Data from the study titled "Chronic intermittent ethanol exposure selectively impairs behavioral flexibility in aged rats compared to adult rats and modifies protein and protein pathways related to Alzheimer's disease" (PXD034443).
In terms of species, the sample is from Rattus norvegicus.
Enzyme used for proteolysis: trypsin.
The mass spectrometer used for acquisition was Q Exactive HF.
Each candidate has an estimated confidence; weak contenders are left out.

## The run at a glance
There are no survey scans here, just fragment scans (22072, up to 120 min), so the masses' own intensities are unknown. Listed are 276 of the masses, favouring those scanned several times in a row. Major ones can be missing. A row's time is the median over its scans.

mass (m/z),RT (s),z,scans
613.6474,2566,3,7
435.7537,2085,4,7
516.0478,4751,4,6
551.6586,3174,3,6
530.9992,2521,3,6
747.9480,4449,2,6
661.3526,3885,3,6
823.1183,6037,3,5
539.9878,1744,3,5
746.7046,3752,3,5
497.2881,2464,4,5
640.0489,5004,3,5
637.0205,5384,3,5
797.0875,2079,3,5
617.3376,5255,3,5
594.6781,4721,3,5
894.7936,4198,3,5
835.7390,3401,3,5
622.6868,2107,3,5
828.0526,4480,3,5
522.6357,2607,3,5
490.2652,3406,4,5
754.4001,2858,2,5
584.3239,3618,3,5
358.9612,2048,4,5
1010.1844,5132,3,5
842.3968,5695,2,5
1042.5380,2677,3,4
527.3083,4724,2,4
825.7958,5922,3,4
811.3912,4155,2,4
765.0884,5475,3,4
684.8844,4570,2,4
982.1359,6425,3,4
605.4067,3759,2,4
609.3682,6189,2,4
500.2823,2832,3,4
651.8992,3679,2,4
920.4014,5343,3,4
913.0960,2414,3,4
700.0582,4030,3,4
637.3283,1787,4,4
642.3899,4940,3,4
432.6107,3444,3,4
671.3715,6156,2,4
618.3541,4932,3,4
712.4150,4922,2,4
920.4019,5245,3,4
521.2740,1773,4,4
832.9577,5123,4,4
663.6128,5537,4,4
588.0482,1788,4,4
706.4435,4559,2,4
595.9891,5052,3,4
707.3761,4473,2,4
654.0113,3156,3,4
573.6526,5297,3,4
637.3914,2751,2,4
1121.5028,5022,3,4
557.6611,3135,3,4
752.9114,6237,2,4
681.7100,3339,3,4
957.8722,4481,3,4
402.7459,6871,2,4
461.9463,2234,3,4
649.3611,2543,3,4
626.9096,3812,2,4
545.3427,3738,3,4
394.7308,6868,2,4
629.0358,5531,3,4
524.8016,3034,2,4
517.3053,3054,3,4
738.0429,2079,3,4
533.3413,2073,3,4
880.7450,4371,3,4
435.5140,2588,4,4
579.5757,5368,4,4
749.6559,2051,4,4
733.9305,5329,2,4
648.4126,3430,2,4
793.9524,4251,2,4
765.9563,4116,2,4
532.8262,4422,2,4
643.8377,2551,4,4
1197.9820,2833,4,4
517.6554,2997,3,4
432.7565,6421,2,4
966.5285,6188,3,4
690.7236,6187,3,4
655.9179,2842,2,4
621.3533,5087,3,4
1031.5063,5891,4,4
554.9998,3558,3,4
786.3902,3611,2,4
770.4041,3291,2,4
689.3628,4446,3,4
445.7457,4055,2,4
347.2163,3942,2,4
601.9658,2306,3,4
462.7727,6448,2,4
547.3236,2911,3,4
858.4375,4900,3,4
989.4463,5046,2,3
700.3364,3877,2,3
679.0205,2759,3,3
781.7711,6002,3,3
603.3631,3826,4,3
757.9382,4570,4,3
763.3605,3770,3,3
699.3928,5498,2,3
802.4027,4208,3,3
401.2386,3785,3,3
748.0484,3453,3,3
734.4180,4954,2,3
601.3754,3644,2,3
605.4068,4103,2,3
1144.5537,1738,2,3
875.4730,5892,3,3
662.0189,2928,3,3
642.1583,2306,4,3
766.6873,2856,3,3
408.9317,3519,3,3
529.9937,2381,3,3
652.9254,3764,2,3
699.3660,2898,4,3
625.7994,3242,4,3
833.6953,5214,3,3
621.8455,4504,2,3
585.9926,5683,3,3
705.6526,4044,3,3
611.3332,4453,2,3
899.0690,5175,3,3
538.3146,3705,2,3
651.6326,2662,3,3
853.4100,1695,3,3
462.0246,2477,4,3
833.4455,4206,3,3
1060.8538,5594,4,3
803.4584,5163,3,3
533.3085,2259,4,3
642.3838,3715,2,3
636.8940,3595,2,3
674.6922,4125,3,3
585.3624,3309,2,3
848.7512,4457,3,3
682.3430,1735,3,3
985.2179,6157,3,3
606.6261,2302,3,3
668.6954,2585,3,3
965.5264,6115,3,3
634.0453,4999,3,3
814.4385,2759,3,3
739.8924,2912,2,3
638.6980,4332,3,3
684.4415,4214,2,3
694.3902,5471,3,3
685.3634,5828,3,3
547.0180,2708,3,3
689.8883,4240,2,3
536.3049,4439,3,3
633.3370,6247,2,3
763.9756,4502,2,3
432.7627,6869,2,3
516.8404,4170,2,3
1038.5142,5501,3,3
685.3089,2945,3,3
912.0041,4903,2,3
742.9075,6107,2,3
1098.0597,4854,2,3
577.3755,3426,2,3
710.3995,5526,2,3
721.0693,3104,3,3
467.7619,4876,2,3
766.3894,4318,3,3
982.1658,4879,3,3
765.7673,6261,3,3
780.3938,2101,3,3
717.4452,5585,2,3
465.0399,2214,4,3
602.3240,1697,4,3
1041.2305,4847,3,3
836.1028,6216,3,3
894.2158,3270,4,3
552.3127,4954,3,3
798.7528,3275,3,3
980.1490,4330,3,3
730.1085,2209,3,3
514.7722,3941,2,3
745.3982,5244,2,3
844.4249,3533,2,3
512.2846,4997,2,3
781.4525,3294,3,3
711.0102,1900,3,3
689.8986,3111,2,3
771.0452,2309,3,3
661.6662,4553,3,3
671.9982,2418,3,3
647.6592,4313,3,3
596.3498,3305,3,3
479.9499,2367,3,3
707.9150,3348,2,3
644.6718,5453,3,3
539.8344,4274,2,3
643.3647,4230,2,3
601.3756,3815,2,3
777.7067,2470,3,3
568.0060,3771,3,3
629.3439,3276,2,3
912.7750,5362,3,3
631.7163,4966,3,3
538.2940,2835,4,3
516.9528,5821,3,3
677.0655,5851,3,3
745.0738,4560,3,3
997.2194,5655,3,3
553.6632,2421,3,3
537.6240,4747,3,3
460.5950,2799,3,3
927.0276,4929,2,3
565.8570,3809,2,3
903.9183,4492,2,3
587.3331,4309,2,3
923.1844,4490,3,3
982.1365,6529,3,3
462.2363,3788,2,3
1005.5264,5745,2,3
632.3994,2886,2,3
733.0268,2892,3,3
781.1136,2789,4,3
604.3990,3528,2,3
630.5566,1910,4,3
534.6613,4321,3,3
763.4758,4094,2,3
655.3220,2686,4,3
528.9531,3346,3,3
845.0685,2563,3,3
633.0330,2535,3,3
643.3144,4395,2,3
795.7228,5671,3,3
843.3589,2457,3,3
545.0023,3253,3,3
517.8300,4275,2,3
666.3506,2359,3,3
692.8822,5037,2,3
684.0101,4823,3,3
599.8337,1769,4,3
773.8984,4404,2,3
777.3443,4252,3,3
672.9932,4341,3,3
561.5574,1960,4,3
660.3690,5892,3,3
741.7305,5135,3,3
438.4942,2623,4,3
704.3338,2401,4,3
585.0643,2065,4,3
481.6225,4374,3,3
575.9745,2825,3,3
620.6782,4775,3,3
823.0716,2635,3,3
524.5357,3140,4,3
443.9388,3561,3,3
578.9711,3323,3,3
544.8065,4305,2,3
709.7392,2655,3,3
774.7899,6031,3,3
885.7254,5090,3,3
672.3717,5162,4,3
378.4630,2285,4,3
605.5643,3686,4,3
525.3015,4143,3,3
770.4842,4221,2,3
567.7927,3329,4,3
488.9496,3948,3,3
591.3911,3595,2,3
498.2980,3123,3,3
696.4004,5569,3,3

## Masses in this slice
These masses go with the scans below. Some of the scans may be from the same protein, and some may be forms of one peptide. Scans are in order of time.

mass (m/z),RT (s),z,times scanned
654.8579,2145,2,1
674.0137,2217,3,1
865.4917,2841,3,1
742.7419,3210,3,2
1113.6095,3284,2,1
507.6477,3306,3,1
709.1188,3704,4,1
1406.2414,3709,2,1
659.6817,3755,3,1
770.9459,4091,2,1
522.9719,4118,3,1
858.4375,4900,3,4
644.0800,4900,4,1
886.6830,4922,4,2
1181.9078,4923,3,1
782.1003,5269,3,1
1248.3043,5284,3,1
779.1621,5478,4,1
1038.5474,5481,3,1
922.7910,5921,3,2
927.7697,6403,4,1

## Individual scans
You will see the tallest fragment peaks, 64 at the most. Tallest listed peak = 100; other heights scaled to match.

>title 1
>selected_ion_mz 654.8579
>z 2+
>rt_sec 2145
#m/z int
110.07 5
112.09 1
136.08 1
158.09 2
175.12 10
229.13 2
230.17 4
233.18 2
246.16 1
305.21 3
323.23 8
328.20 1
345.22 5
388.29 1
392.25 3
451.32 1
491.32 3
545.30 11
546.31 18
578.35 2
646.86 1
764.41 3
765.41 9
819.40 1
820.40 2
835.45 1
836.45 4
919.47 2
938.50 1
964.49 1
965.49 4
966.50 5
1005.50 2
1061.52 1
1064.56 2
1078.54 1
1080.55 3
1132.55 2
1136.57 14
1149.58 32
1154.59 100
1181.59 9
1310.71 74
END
Explained peaks: imm. R-NH3 (112.09); y1-NH3+ (158.09); y1+ (175.12); y2-NH3+ (229.13); y2+ (246.16); whole tag (305.21); y3-NH3+ (328.20); y3+ (345.22); b1+ (392.25); b2+ (491.32); y5+ (545.30); b3+ (578.35); b5+ (764.41); b6+ (835.45); b7+ (964.49)
Call: [+304.2071]-SVSADAEVAR (prob. 90%)

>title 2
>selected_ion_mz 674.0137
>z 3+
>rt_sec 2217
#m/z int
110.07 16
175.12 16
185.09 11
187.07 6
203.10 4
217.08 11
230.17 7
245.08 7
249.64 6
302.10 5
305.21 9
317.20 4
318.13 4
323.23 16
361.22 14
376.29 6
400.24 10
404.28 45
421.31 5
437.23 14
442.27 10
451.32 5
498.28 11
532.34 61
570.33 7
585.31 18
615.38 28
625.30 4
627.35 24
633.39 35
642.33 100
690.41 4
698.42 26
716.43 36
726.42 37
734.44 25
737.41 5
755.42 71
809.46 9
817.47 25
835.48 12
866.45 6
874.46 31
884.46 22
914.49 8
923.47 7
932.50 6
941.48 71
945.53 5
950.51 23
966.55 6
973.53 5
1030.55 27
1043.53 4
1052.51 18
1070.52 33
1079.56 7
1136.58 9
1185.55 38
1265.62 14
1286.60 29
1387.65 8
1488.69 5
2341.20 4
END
Explained peaks: imm. H (110.07); y1+ (175.12); internal TT-H2O (185.09); internal EG (187.07); internal TT (203.10); internal TD (217.08); internal DE (245.08); y4++ (249.64); internal DEG (302.10); whole tag (305.21); internal TTD (318.13); y3+ (361.22); a1+ (376.29); b1+ (404.28); y4+ (498.28); b2+ (532.34); y5+ (585.31); b3-H2O+ (615.38); y6-NH3+ (625.30); b3+ (633.39); y6+ (642.33); b4-H2O+ (716.43); b4+ (734.44); y7-H2O+ (737.41); y7+ (755.42); b5-H2O+ (817.47); b5+ (835.48); y8-H2O+ (866.45); y8+ (884.46); b15++ (923.47); b6-H2O+ (932.50); y9+ (941.48); b6+ (950.51); y10-H2O+ (1052.51); y10+ (1070.52); b7+ (1079.56); b8+ (1136.58); y11+ (1185.55); b9+ (1265.62); y12+ (1286.60); y13+ (1387.65); y14+ (1488.69)
Call: [+304.2071]-VQTTTDEGELGSHSVR (prob. 99%)

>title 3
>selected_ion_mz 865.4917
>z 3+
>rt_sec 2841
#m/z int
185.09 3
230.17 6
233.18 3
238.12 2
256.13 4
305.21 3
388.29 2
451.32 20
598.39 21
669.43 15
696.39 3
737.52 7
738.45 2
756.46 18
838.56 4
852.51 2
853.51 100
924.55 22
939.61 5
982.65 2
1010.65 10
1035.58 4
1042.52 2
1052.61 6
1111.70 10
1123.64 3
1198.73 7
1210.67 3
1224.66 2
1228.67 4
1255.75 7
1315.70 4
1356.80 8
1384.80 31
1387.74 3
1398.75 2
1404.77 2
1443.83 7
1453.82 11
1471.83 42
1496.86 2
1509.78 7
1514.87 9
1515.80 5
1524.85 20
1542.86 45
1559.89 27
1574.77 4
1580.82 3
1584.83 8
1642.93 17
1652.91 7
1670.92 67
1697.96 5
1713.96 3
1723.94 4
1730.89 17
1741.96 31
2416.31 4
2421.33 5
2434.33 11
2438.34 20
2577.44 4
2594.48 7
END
Explained peaks: internal PS (185.09); internal APS-H2O (238.12); internal APS (256.13); whole tag (305.21); y1+ (451.32); y2+ (598.39); y3+ (669.43); b1+ (737.52); y4-H2O+ (738.45); y4+ (756.46); b2+ (838.56); y5+ (853.51); y6+ (924.55); b3+ (939.61); a4+ (982.65); b4+ (1010.65); y7-NH3+ (1035.58); y7+ (1052.61); b5+ (1111.70); y8+ (1123.64); b6+ (1198.73); y9+ (1210.67); b7+ (1255.75); a8+ (1356.80); b8+ (1384.80); a9+ (1443.83); b9-H2O+ (1453.82); b9+ (1471.83); a10+ (1514.87); b10-H2O+ (1524.85); b10+ (1542.86); y13+ (1584.83); a11+ (1642.93); b11-H2O+ (1652.91); b11+ (1670.92); a12+ (1713.96); b12-H2O+ (1723.94); b12+ (1741.96); p+ (2594.48)
Call: [+304.2071]-K[+304.2071]TTATSGESAQAPSAFK[+304.2071] (prob. 99%)

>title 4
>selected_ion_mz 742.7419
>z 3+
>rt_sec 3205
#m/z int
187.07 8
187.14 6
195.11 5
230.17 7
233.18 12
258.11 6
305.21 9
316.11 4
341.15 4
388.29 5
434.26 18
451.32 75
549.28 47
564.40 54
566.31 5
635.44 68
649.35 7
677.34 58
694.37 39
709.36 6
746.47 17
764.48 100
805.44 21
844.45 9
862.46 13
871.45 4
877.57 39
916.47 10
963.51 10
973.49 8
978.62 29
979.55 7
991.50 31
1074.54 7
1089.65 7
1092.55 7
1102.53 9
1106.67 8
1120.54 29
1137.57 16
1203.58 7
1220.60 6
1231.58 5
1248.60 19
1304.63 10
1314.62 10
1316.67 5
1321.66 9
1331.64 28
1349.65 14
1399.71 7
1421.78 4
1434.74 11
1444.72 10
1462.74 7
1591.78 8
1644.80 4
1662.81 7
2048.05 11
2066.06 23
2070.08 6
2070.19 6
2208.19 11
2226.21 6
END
Explained peaks: internal GE (187.07); internal EQ (258.11); whole tag (305.21); internal GEE (316.11); y1+ (451.32); y2+ (564.40); y3+ (635.44); y4-H2O+ (746.47); y4+ (764.48); b4+ (805.44); b5-H2O+ (844.45); b5+ (862.46); y5+ (877.57); a6+ (963.51); b6-H2O+ (973.49); y6+ (978.62); b6+ (991.50); y7-NH3+ (1089.65); a7+ (1092.55); b7-H2O+ (1102.53); y7+ (1106.67); b7+ (1120.54); b8-NH3+ (1231.58); b8+ (1248.60); a9+ (1321.66); b9-H2O+ (1331.64); b9+ (1349.65); y10+ (1421.78); a10+ (1434.74); b10-H2O+ (1444.72); b10+ (1462.74); b11+ (1591.78); b12-H2O+ (1644.80); b12+ (1662.81); p+ (2226.21)
Call: EDQK[+304.2071]GEEQTIEALK[+304.2071] (prob. 99%)

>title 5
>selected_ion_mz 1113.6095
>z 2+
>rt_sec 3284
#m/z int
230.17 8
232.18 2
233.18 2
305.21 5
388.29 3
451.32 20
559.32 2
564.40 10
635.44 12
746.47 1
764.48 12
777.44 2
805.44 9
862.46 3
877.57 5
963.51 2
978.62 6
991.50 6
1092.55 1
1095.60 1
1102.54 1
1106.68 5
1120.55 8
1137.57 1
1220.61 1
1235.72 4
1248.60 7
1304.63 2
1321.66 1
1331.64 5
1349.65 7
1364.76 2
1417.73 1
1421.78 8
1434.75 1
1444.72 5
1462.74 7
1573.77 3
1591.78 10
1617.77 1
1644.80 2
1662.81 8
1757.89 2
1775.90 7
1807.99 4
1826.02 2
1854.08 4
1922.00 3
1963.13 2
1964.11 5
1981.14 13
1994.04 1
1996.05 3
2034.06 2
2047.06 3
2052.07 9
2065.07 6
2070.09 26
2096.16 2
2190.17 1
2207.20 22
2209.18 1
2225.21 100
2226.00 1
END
Same neutral mass as scan 4, in a different charge state. Recurring here: that scan's y1+, y2+, y3+, y4+, y5+, y6+, y7+ and y10+.
Explained peaks: whole tag (305.21); y1+ (451.32); y2+ (564.40); y3+ (635.44); y4-H2O+ (746.47); y4+ (764.48); a4+ (777.44); b4+ (805.44); b5+ (862.46); y5+ (877.57); a6+ (963.51); y6+ (978.62); b6+ (991.50); a7+ (1092.55); b7-H2O+ (1102.54); y7+ (1106.68); b7+ (1120.55); a8+ (1220.61); y8+ (1235.72); b8+ (1248.60); a9+ (1321.66); b9-H2O+ (1331.64); b9+ (1349.65); y9+ (1364.76); y10+ (1421.78); b10-H2O+ (1444.72); b10+ (1462.74); b11-H2O+ (1573.77); b11+ (1591.78); b12-H2O+ (1644.80); b12+ (1662.81); b13-H2O+ (1757.89); b13+ (1775.90); y11+ (1854.08)
Call: EDQK[+304.2071]GEEQTIEALK[+304.2071] (prob. 99%)

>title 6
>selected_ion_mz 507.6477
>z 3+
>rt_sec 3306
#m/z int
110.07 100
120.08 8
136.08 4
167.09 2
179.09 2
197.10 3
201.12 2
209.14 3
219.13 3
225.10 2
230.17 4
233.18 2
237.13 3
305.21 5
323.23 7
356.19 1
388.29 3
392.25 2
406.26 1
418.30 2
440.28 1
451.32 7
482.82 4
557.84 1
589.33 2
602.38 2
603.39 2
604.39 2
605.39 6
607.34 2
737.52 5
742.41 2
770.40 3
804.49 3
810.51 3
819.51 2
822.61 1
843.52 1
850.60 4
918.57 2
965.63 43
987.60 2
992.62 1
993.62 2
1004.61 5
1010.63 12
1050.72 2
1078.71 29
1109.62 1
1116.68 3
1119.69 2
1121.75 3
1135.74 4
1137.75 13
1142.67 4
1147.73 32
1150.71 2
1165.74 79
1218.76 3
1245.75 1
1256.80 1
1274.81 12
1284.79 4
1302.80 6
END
Explained peaks: imm. H (110.07); internal SH-CO (197.10); y2-H2O+ (201.12); internal HV-CO (209.14); y2+ (219.13); internal SH (225.10); internal HV (237.13); whole tag (305.21); y3+ (356.19); b1+ (737.52); a2+ (822.61); b2+ (850.60); b3+ (965.63); a4+ (1050.72); b4+ (1078.71); a5+ (1137.75); b5-H2O+ (1147.73); b5+ (1165.74); a6+ (1274.81); b6-H2O+ (1284.79); b6+ (1302.80)
Call: [+304.2071]-K[+304.2071]IDLSHVT (prob. 98%)

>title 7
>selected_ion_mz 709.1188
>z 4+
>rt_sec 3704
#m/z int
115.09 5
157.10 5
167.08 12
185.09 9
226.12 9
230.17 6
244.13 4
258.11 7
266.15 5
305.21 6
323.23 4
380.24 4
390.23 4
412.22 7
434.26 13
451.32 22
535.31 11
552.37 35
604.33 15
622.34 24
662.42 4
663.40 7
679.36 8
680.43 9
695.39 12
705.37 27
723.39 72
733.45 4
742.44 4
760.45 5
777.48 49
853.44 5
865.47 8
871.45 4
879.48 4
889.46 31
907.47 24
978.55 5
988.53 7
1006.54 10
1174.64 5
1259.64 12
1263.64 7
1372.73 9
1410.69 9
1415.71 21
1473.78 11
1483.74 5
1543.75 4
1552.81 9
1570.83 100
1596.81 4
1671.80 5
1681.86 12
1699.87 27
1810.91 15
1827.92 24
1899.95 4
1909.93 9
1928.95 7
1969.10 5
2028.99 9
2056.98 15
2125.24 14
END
Explained peaks: internal PS-CO (157.10); internal PS-H2O (167.08); internal PS (185.09); internal PQ (226.12); internal QE (258.11); whole tag (305.21); y4-H2O++ (380.24); internal PSVQ (412.22); b1+ (434.26); y1+ (451.32); b2+ (535.31); y2+ (552.37); b3-H2O+ (604.33); b3+ (622.34); y3-H2O+ (662.42); y3-NH3+ (663.40); y3+ (680.43); a4+ (695.39); b4-H2O+ (705.37); b4+ (723.39); y4-NH3+ (760.45); y4+ (777.48); a6+ (879.48); b6-H2O+ (889.46); b6+ (907.47); a7+ (978.55); b7-H2O+ (988.53); b7+ (1006.54); y8+ (1259.64); b9+ (1263.64); y9+ (1372.73); y10+ (1473.78); y11-H2O+ (1552.81); y11+ (1570.83); y12-H2O+ (1681.86); y12+ (1699.87); y13-NH3+ (1810.91); y13+ (1827.92); b15-H2O+ (1909.93); a16+ (2028.99); b16+ (2056.98)
Call: [+304.2071]-ETSTPSVQEPTLTETEPQTK[+304.2071] + a sodium ion in place of a proton (+21.982 Da) (site open) (prob. 90%)

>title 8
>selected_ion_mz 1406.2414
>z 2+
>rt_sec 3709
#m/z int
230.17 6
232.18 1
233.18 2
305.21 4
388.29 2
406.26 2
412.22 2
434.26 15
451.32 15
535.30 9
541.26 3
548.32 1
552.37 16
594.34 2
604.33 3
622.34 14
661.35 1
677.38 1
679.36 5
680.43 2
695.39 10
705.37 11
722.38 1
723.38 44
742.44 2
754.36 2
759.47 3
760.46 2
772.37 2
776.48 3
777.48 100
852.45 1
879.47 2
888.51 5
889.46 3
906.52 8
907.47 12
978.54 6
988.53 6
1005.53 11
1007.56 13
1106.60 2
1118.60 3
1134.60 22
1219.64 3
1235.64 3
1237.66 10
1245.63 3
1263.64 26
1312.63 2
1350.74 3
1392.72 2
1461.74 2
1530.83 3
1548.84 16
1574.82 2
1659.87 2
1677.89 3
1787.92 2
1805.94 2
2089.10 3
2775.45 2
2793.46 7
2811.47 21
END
Compared with scan 7, the neutral mass is about 21.98 Da lighter. The peaks in common include that scan's b3+, b4+, b6+, b9+, y1+, y2+, y3+ and y4+. Shifted by that mass: scan 7's y8+ to 1237.66, y9+ to 1350.74, y11+ to 1548.84, y12+ to 1677.89, y13+ to 1805.94.
Explained peaks: whole tag (305.21); a1+ (406.26); internal PSVQ (412.22); b1+ (434.26); y1+ (451.32); b2+ (535.30); internal PSVQE (541.26); y2+ (552.37); a3+ (594.34); b3-H2O+ (604.33); b3+ (622.34); y3+ (680.43); a4+ (695.39); b4-H2O+ (705.37); b4+ (723.38); y4-H2O+ (759.47); y4-NH3+ (760.46); y4+ (777.48); a6+ (879.47); y5-H2O+ (888.51); b6-H2O+ (889.46); y5+ (906.52); b6+ (907.47); b7-H2O+ (988.53); y6+ (1007.56); a8+ (1106.60); y7-H2O+ (1118.60); b8+ (1134.60); y8-H2O+ (1219.64); a9+ (1235.64); y8+ (1237.66); b9-H2O+ (1245.63); b9+ (1263.64); y9+ (1350.74); b11+ (1461.74); y11-H2O+ (1530.83); y11+ (1548.84); b12+ (1574.82); y12-H2O+ (1659.87); y12+ (1677.89); y13+ (1805.94); y16+ (2089.10); p+ (2811.47)
Call: [+304.2071]-ETSTPSVQEPTLTETEPQTK[+304.2071] (prob. 99%)

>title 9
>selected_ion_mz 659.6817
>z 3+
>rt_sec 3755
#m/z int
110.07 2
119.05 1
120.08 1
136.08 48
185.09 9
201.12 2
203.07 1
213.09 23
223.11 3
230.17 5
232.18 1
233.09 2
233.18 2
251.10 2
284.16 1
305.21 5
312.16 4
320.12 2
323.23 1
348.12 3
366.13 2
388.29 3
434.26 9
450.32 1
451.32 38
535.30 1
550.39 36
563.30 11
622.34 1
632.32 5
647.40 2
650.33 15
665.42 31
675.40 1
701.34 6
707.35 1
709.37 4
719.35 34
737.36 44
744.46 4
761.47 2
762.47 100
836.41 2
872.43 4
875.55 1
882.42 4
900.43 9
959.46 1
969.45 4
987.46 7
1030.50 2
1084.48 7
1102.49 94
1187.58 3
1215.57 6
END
Explained peaks: imm. Y (136.08); internal PD-CO (185.09); internal SD (203.07); internal PD (213.09); internal SY-CO (223.11); internal SY-H2O (233.09); internal SY (251.10); whole tag (305.21); internal PDV (312.16); internal YSD-H2O (348.12); internal YSD (366.13); b1+ (434.26); y1+ (451.32); a2+ (535.30); y2+ (550.39); b2+ (563.30); a3+ (622.34); b3-H2O+ (632.32); y3-H2O+ (647.40); b3+ (650.33); y3+ (665.42); a4+ (709.37); b4-H2O+ (719.35); b4+ (737.36); y4-H2O+ (744.46); y4+ (762.47); a5+ (872.43); y5+ (875.55); b5-H2O+ (882.42); b5+ (900.43); a6+ (959.46); b6-H2O+ (969.45); b6+ (987.46); b7-H2O+ (1084.48); b7+ (1102.49); a8+ (1187.58); b8+ (1215.57)
Call: [+304.2071]-EESSYSDIPDVK[+304.2071] (prob. 99%)

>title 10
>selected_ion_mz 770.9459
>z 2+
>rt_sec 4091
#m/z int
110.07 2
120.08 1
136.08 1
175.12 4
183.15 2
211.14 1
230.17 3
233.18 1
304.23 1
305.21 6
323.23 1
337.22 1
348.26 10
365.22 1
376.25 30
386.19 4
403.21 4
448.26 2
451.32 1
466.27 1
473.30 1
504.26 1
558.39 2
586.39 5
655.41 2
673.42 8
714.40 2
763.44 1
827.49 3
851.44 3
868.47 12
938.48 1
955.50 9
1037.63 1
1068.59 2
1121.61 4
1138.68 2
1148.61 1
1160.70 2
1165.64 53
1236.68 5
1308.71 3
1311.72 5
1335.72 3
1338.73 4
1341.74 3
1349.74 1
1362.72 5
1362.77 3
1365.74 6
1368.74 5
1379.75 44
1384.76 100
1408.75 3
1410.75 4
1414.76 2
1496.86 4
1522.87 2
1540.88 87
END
Explained peaks: y1+ (175.12); whole tag (305.21); a1+ (348.26); internal PGPL (365.22); b1+ (376.25); y3-NH3+ (386.19); y3+ (403.21); internal PGPLT (466.27); b2+ (473.30); y4+ (504.26); a3+ (558.39); b3+ (586.39); b4-H2O+ (655.41); b4+ (673.42); y6+ (714.40); b6+ (827.49); y8-NH3+ (851.44); y8+ (868.47); y9-NH3+ (938.48); y9+ (955.50); b8+ (1037.63); y10+ (1068.59); b9+ (1138.68); y11-NH3+ (1148.61); y11+ (1165.64); p+ (1540.88)
Call: [+304.2071]-APISPGPLTPMR (prob. 99%)

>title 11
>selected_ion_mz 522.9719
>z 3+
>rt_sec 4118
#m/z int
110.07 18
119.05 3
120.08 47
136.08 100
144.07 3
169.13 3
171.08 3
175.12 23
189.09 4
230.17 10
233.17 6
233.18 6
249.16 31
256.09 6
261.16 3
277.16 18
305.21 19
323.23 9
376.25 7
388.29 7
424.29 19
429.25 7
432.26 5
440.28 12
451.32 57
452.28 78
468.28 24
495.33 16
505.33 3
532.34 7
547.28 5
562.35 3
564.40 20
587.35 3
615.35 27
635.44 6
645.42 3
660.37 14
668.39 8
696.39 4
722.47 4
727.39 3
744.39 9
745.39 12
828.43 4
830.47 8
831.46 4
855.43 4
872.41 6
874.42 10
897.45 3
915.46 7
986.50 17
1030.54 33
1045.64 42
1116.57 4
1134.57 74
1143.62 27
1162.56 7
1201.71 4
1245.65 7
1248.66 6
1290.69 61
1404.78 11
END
Explained peaks: imm. F (120.08); imm. Y (136.08); whole tag (305.21); a1+ (440.28); y1+ (451.32); b1+ (468.28); y2+ (564.40); a2+ (587.35); b2+ (615.35); y3+ (635.44); y4+ (722.47); b3+ (744.39)
Call: [+304.2071]-YFETSALK[+304.2071] (prob. 99%)

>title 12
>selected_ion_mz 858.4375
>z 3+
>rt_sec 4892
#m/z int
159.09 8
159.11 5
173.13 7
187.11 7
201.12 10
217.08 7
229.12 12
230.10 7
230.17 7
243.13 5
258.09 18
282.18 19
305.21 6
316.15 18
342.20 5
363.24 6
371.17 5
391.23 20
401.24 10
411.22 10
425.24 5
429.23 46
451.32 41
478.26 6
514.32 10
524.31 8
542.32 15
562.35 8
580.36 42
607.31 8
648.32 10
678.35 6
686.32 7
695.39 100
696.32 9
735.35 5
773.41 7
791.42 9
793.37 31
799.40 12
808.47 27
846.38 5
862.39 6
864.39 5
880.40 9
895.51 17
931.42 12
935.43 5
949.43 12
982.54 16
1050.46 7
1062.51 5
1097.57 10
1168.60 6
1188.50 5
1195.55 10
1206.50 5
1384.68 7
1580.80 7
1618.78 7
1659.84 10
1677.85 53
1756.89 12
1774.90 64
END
Explained peaks: internal SV-CO (159.11); a2+ (173.13); internal SV (187.11); b2+ (201.12); internal SE (217.08); internal VE (229.12); internal PC[+57.0215]-CO (230.10); internal EI (243.13); internal PC[+57.0215] (258.09); b3-H2O+ (282.18); whole tag (305.21); internal SVE (316.15); internal VEI (342.20); internal IPC[+57.0215] (371.17); internal PPPV (391.23); a4+ (401.24); b4-H2O+ (411.22); b4+ (429.23); y1+ (451.32); internal PPPVS (478.26); a5+ (514.32); b5-H2O+ (524.31); b5+ (542.32); y2-H2O+ (562.35); y2+ (580.36); internal PPPVSE (607.31); internal PC[+57.0215]PPPV (648.32); y3+ (695.39); b7+ (799.40); y4+ (808.47); y5+ (895.51); y6+ (982.54); y7+ (1097.57); y8+ (1168.60); y10+ (1384.68); y12+ (1580.80); y13-H2O+ (1659.84); y13+ (1677.85); y14-H2O+ (1756.89); y14+ (1774.90)
Call: LSVEIPC[+57.0215]PPPVSEADSSIDEK[+304.2071] (prob. 99%)

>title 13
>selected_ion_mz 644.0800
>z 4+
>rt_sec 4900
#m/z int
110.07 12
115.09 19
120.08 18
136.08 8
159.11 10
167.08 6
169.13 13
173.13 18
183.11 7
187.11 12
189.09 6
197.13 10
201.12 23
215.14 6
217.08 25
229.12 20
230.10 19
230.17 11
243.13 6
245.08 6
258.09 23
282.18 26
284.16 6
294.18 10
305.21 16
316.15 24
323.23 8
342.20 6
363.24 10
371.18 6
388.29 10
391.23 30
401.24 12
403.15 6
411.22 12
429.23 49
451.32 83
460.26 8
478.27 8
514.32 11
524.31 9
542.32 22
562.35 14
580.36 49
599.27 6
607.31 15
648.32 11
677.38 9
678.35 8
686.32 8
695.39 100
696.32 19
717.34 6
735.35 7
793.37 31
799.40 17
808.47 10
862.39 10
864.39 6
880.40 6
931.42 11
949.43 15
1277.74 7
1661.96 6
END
The same neutral mass as scan 12, at another charge and at about the same time. The peaks in common include scan 12's b2+, b4+, b5+, b7+, y1+, y2+, y3+ and y4+.
Explained peaks: internal SV-CO (159.11); internal PV-CO (169.13); a2+ (173.13); b2-H2O+ (183.11); internal SV (187.11); internal SE-CO (189.09); internal PV (197.13); b2+ (201.12); internal EI-CO (215.14); internal SE (217.08); internal VE (229.12); internal PC[+57.0215]-CO (230.10); internal EI (243.13); internal DE (245.08); internal PC[+57.0215] (258.09); b3-H2O+ (282.18); internal PVS (284.16); internal PPV (294.18); whole tag (305.21); internal SVE (316.15); internal VEI (342.20); internal IPC[+57.0215] (371.18); internal PPPV (391.23); a4+ (401.24); internal SEAD (403.15); b4-H2O+ (411.22); b4+ (429.23); y1+ (451.32); internal PPPVS (478.27); a5+ (514.32); b5-H2O+ (524.31); b5+ (542.32); y2-H2O+ (562.35); y2+ (580.36); internal PVSEAD (599.27); internal PPPVSE (607.31); internal PC[+57.0215]PPPV (648.32); y3-H2O+ (677.38); y3+ (695.39); b7+ (799.40); y4+ (808.47)
Call: LSVEIPC[+57.0215]PPPVSEADSSIDEK[+304.2071] (prob. 90%)

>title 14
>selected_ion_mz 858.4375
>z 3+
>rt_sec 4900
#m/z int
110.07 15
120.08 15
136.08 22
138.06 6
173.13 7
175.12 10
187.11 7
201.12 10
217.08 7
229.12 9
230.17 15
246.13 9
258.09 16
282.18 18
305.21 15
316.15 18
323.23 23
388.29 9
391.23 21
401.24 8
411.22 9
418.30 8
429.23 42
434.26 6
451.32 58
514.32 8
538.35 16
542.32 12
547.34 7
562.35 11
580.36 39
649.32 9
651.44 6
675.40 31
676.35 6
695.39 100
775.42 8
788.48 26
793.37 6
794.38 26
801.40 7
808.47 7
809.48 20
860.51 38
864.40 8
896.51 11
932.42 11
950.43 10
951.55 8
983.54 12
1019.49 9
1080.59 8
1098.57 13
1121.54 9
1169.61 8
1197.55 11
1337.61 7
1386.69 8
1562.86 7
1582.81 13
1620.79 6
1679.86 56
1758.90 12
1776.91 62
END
The same precursor as scan 12 and at about the same time. Shared peaks include that scan's b2+, b4+, b5+, y1+, y2+, y3+ and y4+.
Explained peaks: a2+ (173.13); b2+ (201.12); b3-H2O+ (282.18); whole tag (305.21); internal SVE (316.15); internal PPPV (391.23); a4+ (401.24); b4-H2O+ (411.22); b4+ (429.23); y1+ (451.32); a5+ (514.32); b5+ (542.32); y2-H2O+ (562.35); y2+ (580.36); y3+ (695.39); y4+ (808.47)
Call: LSVEIPC[+57.0215]PPPVSEADSSIDEK[+304.2071] (prob. 90%)

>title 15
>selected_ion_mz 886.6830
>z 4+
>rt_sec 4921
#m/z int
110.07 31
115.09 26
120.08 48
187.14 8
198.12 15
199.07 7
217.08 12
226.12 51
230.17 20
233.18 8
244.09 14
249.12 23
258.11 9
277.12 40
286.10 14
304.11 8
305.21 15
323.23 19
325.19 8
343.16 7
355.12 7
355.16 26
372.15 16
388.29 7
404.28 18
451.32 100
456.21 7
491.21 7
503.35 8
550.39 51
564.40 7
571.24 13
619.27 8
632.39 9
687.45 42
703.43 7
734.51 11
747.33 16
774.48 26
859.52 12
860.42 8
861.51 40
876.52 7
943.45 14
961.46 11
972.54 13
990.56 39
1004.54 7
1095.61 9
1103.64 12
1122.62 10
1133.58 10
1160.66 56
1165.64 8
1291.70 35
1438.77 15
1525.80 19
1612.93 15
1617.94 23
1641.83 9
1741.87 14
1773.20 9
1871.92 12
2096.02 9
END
Explained peaks: imm. H (110.07); imm. F (120.08); internal PQ-CO (198.12); internal SE-H2O (199.07); internal SE (217.08); internal PQ (226.12); internal DQ (244.09); a2+ (249.12); internal QE (258.11); b2+ (277.12); internal SSE-H2O (286.10); internal SSE (304.11); whole tag (305.21); internal VDQ (343.16); internal PQE (355.16); internal DQQ (372.15); y1+ (451.32); internal PQET (456.21); b4+ (491.21); y2+ (550.39); internal PQETD (571.24); b5+ (619.27); y3+ (687.45); b6+ (747.33); y4+ (774.48); b7+ (860.42); y5+ (861.51); b8-H2O+ (943.45); b8+ (961.46); y6-H2O+ (972.54); y6+ (990.56); y7+ (1103.64); y8+ (1160.66); y9+ (1291.70); y10+ (1438.77); y11+ (1525.80); y13+ (1741.87); y16+ (2096.02)
Call: FEVDQQLTLSSEAPQETDSFMGIESSHVK[+304.2071] (prob. 99%)

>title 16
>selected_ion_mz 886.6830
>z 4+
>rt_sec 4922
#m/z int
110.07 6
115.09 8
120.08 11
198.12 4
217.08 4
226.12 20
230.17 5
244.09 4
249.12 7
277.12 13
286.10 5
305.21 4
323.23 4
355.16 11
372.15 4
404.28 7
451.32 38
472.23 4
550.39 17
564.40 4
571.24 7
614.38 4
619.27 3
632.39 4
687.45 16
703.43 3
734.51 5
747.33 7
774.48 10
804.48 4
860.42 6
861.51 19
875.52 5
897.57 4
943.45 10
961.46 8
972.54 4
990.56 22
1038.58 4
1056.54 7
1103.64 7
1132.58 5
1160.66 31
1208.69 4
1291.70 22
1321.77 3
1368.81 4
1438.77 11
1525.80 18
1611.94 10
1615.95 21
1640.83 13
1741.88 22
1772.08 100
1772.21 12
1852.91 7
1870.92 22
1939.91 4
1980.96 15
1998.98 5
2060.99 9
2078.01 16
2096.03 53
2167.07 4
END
The same precursor as scan 15 and at about the same time. Recurring here: scan 15's y6+, y7+, y8+, y9+, y10+, y11+, y13+ and y16+.
Explained peaks: imm. H (110.07); imm. F (120.08); internal PQ-CO (198.12); internal SE (217.08); internal PQ (226.12); internal DQ (244.09); a2+ (249.12); b2+ (277.12); whole tag (305.21); internal PQE (355.16); internal DQQ (372.15); y1+ (451.32); y2+ (550.39); internal PQETD (571.24); b5+ (619.27); y3+ (687.45); b6+ (747.33); y4+ (774.48); b7+ (860.42); y5+ (861.51); b8-H2O+ (943.45); b8+ (961.46); y6-H2O+ (972.54); y6+ (990.56); b9-H2O+ (1056.54); y7+ (1103.64); y8+ (1160.66); y9+ (1291.70); y10+ (1438.77); y11+ (1525.80); y12+ (1640.83); y13+ (1741.88); y14-H2O+ (1852.91); y14+ (1870.92); y15-H2O+ (1980.96); y15+ (1998.98); y16-H2O+ (2078.01); y16+ (2096.03); y17+ (2167.07)
Call: FEVDQQLTLSSEAPQETDSFMGIESSHVK[+304.2071] (prob. 99%)

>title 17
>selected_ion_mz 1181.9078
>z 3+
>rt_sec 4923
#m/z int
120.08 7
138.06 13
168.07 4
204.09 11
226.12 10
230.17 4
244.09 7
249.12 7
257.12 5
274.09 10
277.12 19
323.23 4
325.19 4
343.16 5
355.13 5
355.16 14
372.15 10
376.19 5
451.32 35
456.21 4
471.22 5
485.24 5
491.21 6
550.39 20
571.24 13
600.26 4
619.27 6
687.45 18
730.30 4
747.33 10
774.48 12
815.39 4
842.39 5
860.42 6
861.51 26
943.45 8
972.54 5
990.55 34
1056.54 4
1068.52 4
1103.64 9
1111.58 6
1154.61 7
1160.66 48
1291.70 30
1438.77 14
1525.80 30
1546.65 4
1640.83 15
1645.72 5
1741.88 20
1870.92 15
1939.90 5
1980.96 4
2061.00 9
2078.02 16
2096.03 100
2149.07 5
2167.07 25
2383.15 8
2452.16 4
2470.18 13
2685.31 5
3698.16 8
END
Same neutral mass as scan 15, at another charge and at about the same time. The peaks in common include that scan's y6+, y7+, y8+, y9+, y10+, y11+, y13+ and y16+.
Explained peaks: imm. F (120.08); internal PQ (226.12); internal DQ (244.09); a2+ (249.12); internal QQ (257.12); b2+ (277.12); internal VDQ (343.16); internal PQE (355.16); internal DQQ (372.15); b3+ (376.19); y1+ (451.32); internal PQET (456.21); internal VDQQ (471.22); internal DQQL (485.24); b4+ (491.21); y2+ (550.39); internal PQETD (571.24); b5+ (619.27); y3+ (687.45); b6-NH3+ (730.30); b6+ (747.33); y4+ (774.48); b7+ (860.42); y5+ (861.51); b8-H2O+ (943.45); y6-H2O+ (972.54); y6+ (990.55); b9-H2O+ (1056.54); y7+ (1103.64); y8+ (1160.66); y9+ (1291.70); y10+ (1438.77); y11+ (1525.80); y12+ (1640.83); y13+ (1741.88); y14+ (1870.92); y15-H2O+ (1980.96); y16-H2O+ (2078.02); y16+ (2096.03); y17-H2O+ (2149.07); y17+ (2167.07); y19+ (2383.15); y20-H2O+ (2452.16); y20+ (2470.18)
Call: FEVDQQLTLSSEAPQETDSFMGIESSHVK[+304.2071] (prob. 99%)

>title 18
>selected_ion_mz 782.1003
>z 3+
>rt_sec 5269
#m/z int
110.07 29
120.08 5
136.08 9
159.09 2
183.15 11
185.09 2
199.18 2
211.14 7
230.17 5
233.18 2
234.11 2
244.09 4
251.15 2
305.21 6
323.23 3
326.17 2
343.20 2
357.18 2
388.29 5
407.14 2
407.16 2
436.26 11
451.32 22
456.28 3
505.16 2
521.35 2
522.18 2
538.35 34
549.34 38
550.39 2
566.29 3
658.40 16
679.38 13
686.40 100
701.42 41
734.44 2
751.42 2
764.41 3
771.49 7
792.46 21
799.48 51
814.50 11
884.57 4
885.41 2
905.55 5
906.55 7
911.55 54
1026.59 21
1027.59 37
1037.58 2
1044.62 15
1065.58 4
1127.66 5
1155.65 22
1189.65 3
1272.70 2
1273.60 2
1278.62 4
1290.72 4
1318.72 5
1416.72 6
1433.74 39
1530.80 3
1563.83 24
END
Explained peaks: imm. H (110.07); imm. Y (136.08); internal PL-CO (183.15); internal PL (211.14); internal DQ (244.09); internal LH (251.15); whole tag (305.21); internal DPL (326.17); internal IDQ (357.18); internal DQY (407.16); b1+ (436.26); y1+ (451.32); y5++ (456.28); a2+ (521.35); internal DQYD (522.18); y2+ (538.35); b2+ (549.34); a3+ (658.40); b3+ (686.40); y3+ (701.42); y10-H2O++ (764.41); a4+ (771.49); b4+ (799.48); y4+ (814.50); y5+ (911.55); y6+ (1026.59); b6+ (1027.59); a7+ (1127.66); b7+ (1155.65); y7+ (1189.65); a8+ (1290.72); b8+ (1318.72); b9-NH3+ (1416.72); b9+ (1433.74); b10+ (1530.80)
Call: [+304.2071]-MLHLIDQYDPLYSK[+304.2071] (prob. 99%)

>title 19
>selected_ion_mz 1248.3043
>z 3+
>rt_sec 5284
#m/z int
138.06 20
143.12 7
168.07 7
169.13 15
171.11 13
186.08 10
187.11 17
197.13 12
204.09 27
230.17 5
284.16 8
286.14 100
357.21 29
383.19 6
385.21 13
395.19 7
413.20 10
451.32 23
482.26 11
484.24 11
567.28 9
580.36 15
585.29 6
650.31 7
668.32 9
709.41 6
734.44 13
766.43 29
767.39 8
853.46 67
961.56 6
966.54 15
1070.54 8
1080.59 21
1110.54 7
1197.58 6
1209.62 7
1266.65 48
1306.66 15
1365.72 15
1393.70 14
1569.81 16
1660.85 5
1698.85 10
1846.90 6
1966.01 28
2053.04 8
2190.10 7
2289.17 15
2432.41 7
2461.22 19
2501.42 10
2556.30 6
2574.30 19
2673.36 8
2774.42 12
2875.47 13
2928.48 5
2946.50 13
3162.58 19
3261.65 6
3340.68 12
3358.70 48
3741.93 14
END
Explained peaks: a2+ (143.12); internal VP-CO (169.13); b2+ (171.11); internal VS (187.11); internal VP (197.13); internal PVS (284.16); b3+ (286.14); a4+ (357.21); internal ADVP (383.19); b4+ (385.21); internal PVSE (413.20); y1+ (451.32); b5+ (482.26); internal PVSEA (484.24); y2+ (580.36); internal PVSEAT (585.29); y3+ (709.41); y4+ (766.43); y5+ (853.46); y6+ (966.54); b11+ (1070.54); y7+ (1080.59); y8+ (1209.62); y9+ (1266.65); y10+ (1365.72); y12+ (1569.81); y13+ (1698.85); y16+ (1966.01); y17+ (2053.04); y18+ (2190.10); y19+ (2289.17); y21+ (2461.22); y22-H2O+ (2556.30); y22+ (2574.30); y23+ (2673.36); y24+ (2774.42); y25+ (2875.47); y26-H2O+ (2928.48); y26+ (2946.50); y28+ (3162.58); y29+ (3261.65); y30-H2O+ (3340.68); y30+ (3358.70)
Call: VADVPVSEATTVLGDVHSPAVEGFVGENISGEEK[+304.2071] (prob. 99%)

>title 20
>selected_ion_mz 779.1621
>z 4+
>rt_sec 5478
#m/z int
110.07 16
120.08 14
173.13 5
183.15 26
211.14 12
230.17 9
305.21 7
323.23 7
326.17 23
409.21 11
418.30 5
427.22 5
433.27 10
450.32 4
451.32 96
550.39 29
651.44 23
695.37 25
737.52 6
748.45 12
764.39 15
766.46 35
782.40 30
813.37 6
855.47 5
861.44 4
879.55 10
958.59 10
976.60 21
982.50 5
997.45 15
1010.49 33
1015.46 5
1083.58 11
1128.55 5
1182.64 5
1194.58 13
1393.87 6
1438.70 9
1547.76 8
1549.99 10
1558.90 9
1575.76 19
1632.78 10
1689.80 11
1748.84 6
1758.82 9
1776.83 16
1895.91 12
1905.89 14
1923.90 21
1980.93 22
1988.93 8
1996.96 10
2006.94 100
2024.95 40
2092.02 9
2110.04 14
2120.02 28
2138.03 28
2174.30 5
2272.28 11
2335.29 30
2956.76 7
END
Explained peaks: imm. H (110.07); imm. F (120.08); internal LP-CO (183.15); internal LP (211.14); whole tag (305.21); internal PLD (326.17); internal PLDT (427.22); b1+ (433.27); y1+ (451.32); y2+ (550.39); y3+ (651.44); b3+ (695.37); y4-H2O+ (748.45); b4-H2O+ (764.39); y4+ (766.46); b4+ (782.40); b5-H2O+ (861.44); y5+ (879.55); y6-H2O+ (958.59); y6+ (976.60); a6+ (982.50); b6+ (1010.49); b8+ (1194.58); b10+ (1438.70); a11+ (1547.76); b11+ (1575.76); b12+ (1632.78); b13+ (1689.80); a14+ (1748.84); b14-H2O+ (1758.82); b14+ (1776.83); a15+ (1895.91); b15-H2O+ (1905.89); b15+ (1923.90); a16+ (1996.96); b16-H2O+ (2006.94); b16+ (2024.95); a17+ (2110.04); b17-H2O+ (2120.02); b17+ (2138.03)
Call: [+304.2071]-QFDSPMPSPFHGGSFTLPLDTVK[+304.2071] (prob. 99%)

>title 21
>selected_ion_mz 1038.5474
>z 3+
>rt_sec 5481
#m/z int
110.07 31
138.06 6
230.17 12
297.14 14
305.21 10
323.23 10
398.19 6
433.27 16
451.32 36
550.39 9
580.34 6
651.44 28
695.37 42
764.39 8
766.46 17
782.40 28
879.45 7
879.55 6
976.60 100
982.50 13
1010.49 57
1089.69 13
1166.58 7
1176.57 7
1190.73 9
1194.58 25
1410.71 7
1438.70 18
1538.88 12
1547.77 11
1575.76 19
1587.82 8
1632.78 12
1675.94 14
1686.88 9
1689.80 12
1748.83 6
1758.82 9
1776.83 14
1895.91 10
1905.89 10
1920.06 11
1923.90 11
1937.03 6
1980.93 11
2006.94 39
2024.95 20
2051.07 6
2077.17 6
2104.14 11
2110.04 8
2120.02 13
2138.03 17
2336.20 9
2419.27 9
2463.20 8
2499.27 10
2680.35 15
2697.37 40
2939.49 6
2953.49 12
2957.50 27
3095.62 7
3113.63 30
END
Same neutral mass as scan 20, at another charge and at about the same time. The peaks in common include scan 20's b16+, b17+, y1+, y2+, y3+, y4+, y5+ and y6+.
Explained peaks: imm. H (110.07); whole tag (305.21); b1+ (433.27); y1+ (451.32); y2+ (550.39); b2+ (580.34); y3+ (651.44); b3+ (695.37); b4-H2O+ (764.39); y4+ (766.46); b4+ (782.40); b5+ (879.45); y5+ (879.55); y6+ (976.60); a6+ (982.50); b6+ (1010.49); y7+ (1089.69); a8+ (1166.58); b8-H2O+ (1176.57); y8+ (1190.73); b8+ (1194.58); a10+ (1410.71); b10+ (1438.70); y12+ (1538.88); a11+ (1547.77); b11+ (1575.76); b12+ (1632.78); y13+ (1675.94); b13+ (1689.80); a14+ (1748.83); b14-H2O+ (1758.82); b14+ (1776.83); a15+ (1895.91); b15-H2O+ (1905.89); y15+ (1920.06); b15+ (1923.90); b16-H2O+ (2006.94); b16+ (2024.95); y17+ (2104.14); a17+ (2110.04); b17-H2O+ (2120.02); b17+ (2138.03); y20+ (2419.27); b20+ (2463.20); p+ (3113.63)
Call: [+304.2071]-QFDSPMPSPFHGGSFTLPLDTVK[+304.2071] (prob. 99%)

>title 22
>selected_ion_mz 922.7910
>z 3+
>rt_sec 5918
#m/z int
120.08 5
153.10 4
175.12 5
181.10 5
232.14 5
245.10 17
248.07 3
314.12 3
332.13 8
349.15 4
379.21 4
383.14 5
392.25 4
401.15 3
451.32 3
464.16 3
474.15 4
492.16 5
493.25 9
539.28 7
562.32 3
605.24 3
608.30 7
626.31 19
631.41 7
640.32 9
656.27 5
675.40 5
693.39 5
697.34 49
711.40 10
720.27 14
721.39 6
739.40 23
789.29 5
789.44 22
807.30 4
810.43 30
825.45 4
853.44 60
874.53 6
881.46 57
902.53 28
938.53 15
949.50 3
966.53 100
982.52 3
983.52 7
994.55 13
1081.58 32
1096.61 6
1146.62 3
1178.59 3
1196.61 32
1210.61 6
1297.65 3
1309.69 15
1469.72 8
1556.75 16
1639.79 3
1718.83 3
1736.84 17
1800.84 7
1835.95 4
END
Explained peaks: imm. F (120.08); y1+ (175.12); y2+ (232.14); internal PM[+15.9949] (245.10); internal SC[+57.0215] (248.07); internal PM[+15.9949]S-H2O (314.12); internal PM[+15.9949]S (332.13); y3+ (379.21); b1+ (392.25); internal PM[+15.9949]SC[+57.0215] (492.16); y4+ (493.25); b2+ (539.28); b3-CH4SO+ (562.32); internal PM[+15.9949]SC[+57.0215]L (605.24); b3-H2O+ (608.30); b3+ (626.31); y5+ (640.32); b4-CH4SO+ (675.40); y6+ (697.34); a4+ (711.40); internal PM[+15.9949]SC[+57.0215]LD (720.27); b4-H2O+ (721.39); b4+ (739.40); b5-CH4SO+ (789.44); y7+ (810.43); a5+ (825.45); b5+ (853.44); y8+ (881.46); b6-CH4SO+ (902.53); a6+ (938.53); b6-NH3+ (949.50); b6+ (966.53); y9+ (994.55); y10+ (1081.58); b8-CH4SO+ (1146.62); y11-H2O+ (1178.59); y11+ (1196.61); b8+ (1210.61); b9+ (1297.65); y12+ (1309.69); y13+ (1469.72); y14+ (1556.75); y15-CH4SO+ (1639.79); y16-CH4SO+ (1736.84); y16+ (1800.84)
Call: [+304.2071]-SM[+15.9949]SINLPM[+15.9949]SC[+57.0215]LDSIALGFNFGR (prob. 99%)

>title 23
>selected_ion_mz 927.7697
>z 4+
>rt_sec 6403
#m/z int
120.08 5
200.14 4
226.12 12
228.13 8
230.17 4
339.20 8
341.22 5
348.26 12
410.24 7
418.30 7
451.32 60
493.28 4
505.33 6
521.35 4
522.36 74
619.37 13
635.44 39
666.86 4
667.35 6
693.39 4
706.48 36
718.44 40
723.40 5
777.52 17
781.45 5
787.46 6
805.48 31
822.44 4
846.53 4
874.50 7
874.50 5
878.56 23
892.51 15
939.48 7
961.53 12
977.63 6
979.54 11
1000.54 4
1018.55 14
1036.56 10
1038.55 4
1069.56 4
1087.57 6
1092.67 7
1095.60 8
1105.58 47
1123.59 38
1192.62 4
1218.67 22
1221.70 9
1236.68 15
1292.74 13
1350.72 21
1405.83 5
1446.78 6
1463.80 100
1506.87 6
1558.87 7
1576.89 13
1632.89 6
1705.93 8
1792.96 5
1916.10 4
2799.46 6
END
Explained peaks: internal IN-CO (200.14); internal PQ (226.12); internal IN (228.13); internal PQL (339.20); internal INL (341.22); internal PQLA (410.24); b1+ (418.30); y1+ (451.32); b2+ (505.33); y2+ (522.36); b3+ (619.37); y3+ (635.44); y4+ (706.48); b4+ (718.44); y5+ (777.52); b5-H2O+ (787.46); b5+ (805.48); b6-H2O+ (874.50); y6+ (878.56); b6+ (892.51); b7-H2O+ (961.53); y7+ (977.63); b7+ (979.54); b8-H2O+ (1018.55); b8+ (1036.56); y8+ (1092.67); a9+ (1095.60); b9-H2O+ (1105.58); b9+ (1123.59); b10-H2O+ (1218.67); y9+ (1221.70); b10+ (1236.68); y10+ (1292.74); b11+ (1350.72); y11+ (1405.83); b12-NH3+ (1446.78); b12+ (1463.80); y12+ (1506.87); b13-H2O+ (1558.87); b13+ (1576.89); b14+ (1705.93); b15+ (1792.96); y16+ (1916.10)
Call: [+304.2071]-LSNVSSSGSINLLESPQLATLAEDVTAALAK[+304.2071] (prob. 99%)

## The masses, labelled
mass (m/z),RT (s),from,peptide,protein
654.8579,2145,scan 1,[+304.2071]-SVSADAEVAR,Map2
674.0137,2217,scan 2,[+304.2071]-VQTTTDEGELGSHSVR,Map2
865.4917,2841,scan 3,[+304.2071]-K[+304.2071]TTATSGESAQAPSAFK[+304.2071],Map2
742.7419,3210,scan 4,EDQK[+304.2071]GEEQTIEALK[+304.2071],Map2 (or a close relative)
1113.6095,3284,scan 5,EDQK[+304.2071]GEEQTIEALK[+304.2071],Map2 (or a close relative)
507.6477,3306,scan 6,[+304.2071]-K[+304.2071]IDLSHVT,Map2
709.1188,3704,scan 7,"[+304.2071]-ETSTPSVQEPTLTETEPQTK[+304.2071] plus a sodium ion in place of a proton (+21.982 Da), site not determined",Map2
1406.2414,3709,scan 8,[+304.2071]-ETSTPSVQEPTLTETEPQTK[+304.2071],Map2
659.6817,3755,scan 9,[+304.2071]-EESSYSDIPDVK[+304.2071],Lrrc8a
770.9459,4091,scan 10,[+304.2071]-APISPGPLTPMR,Map2
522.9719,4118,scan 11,[+304.2071]-YFETSALK[+304.2071],Map2
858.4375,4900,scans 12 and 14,LSVEIPC[+57.0215]PPPVSEADSSIDEK[+304.2071],Map2
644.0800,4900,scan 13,LSVEIPC[+57.0215]PPPVSEADSSIDEK[+304.2071],Map2
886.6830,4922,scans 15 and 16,FEVDQQLTLSSEAPQETDSFMGIESSHVK[+304.2071],Map2
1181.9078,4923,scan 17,FEVDQQLTLSSEAPQETDSFMGIESSHVK[+304.2071],Map2
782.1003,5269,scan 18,[+304.2071]-MLHLIDQYDPLYSK[+304.2071],Lrrc8a
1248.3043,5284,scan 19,VADVPVSEATTVLGDVHSPAVEGFVGENISGEEK[+304.2071],Map2
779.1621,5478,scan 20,[+304.2071]-QFDSPMPSPFHGGSFTLPLDTVK[+304.2071],Map2
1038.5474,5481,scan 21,[+304.2071]-QFDSPMPSPFHGGSFTLPLDTVK[+304.2071],Map2
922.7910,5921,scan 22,[+304.2071]-SM[+15.9949]SINLPM[+15.9949]SC[+57.0215]LDSIALGFNFGR,Map2
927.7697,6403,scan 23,[+304.2071]-LSNVSSSGSINLLESPQLATLAEDVTAALAK[+304.2071],Map2

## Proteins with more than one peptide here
- Scans 1, 2, 3, 4, 5, 6, 7, 8, 10, 11, 12, 13, 14, 15, 16, 17, 19, 20, 21, 22 and 23: 14 peptides of Microtubule-associated protein 2 (Map2, P15146). These scans cover residues 282-293, 308-330, 380-413, 422-441, 482-495, 572-579, 702-723, 825-834, 1079-1107, 1176-1196, 1302-1317, 1512-1528, 1732-1739 and 1828-1858 of its 1861 residues. 1 of the peptides could also come from a close relative.
- Scans 9 and 18: 2 peptides of Volume-regulated anion channel subunit LRRC8A (Lrrc8a, Q4V8I7). These scans cover residues 358-369 and 375-388 of its 810 residues.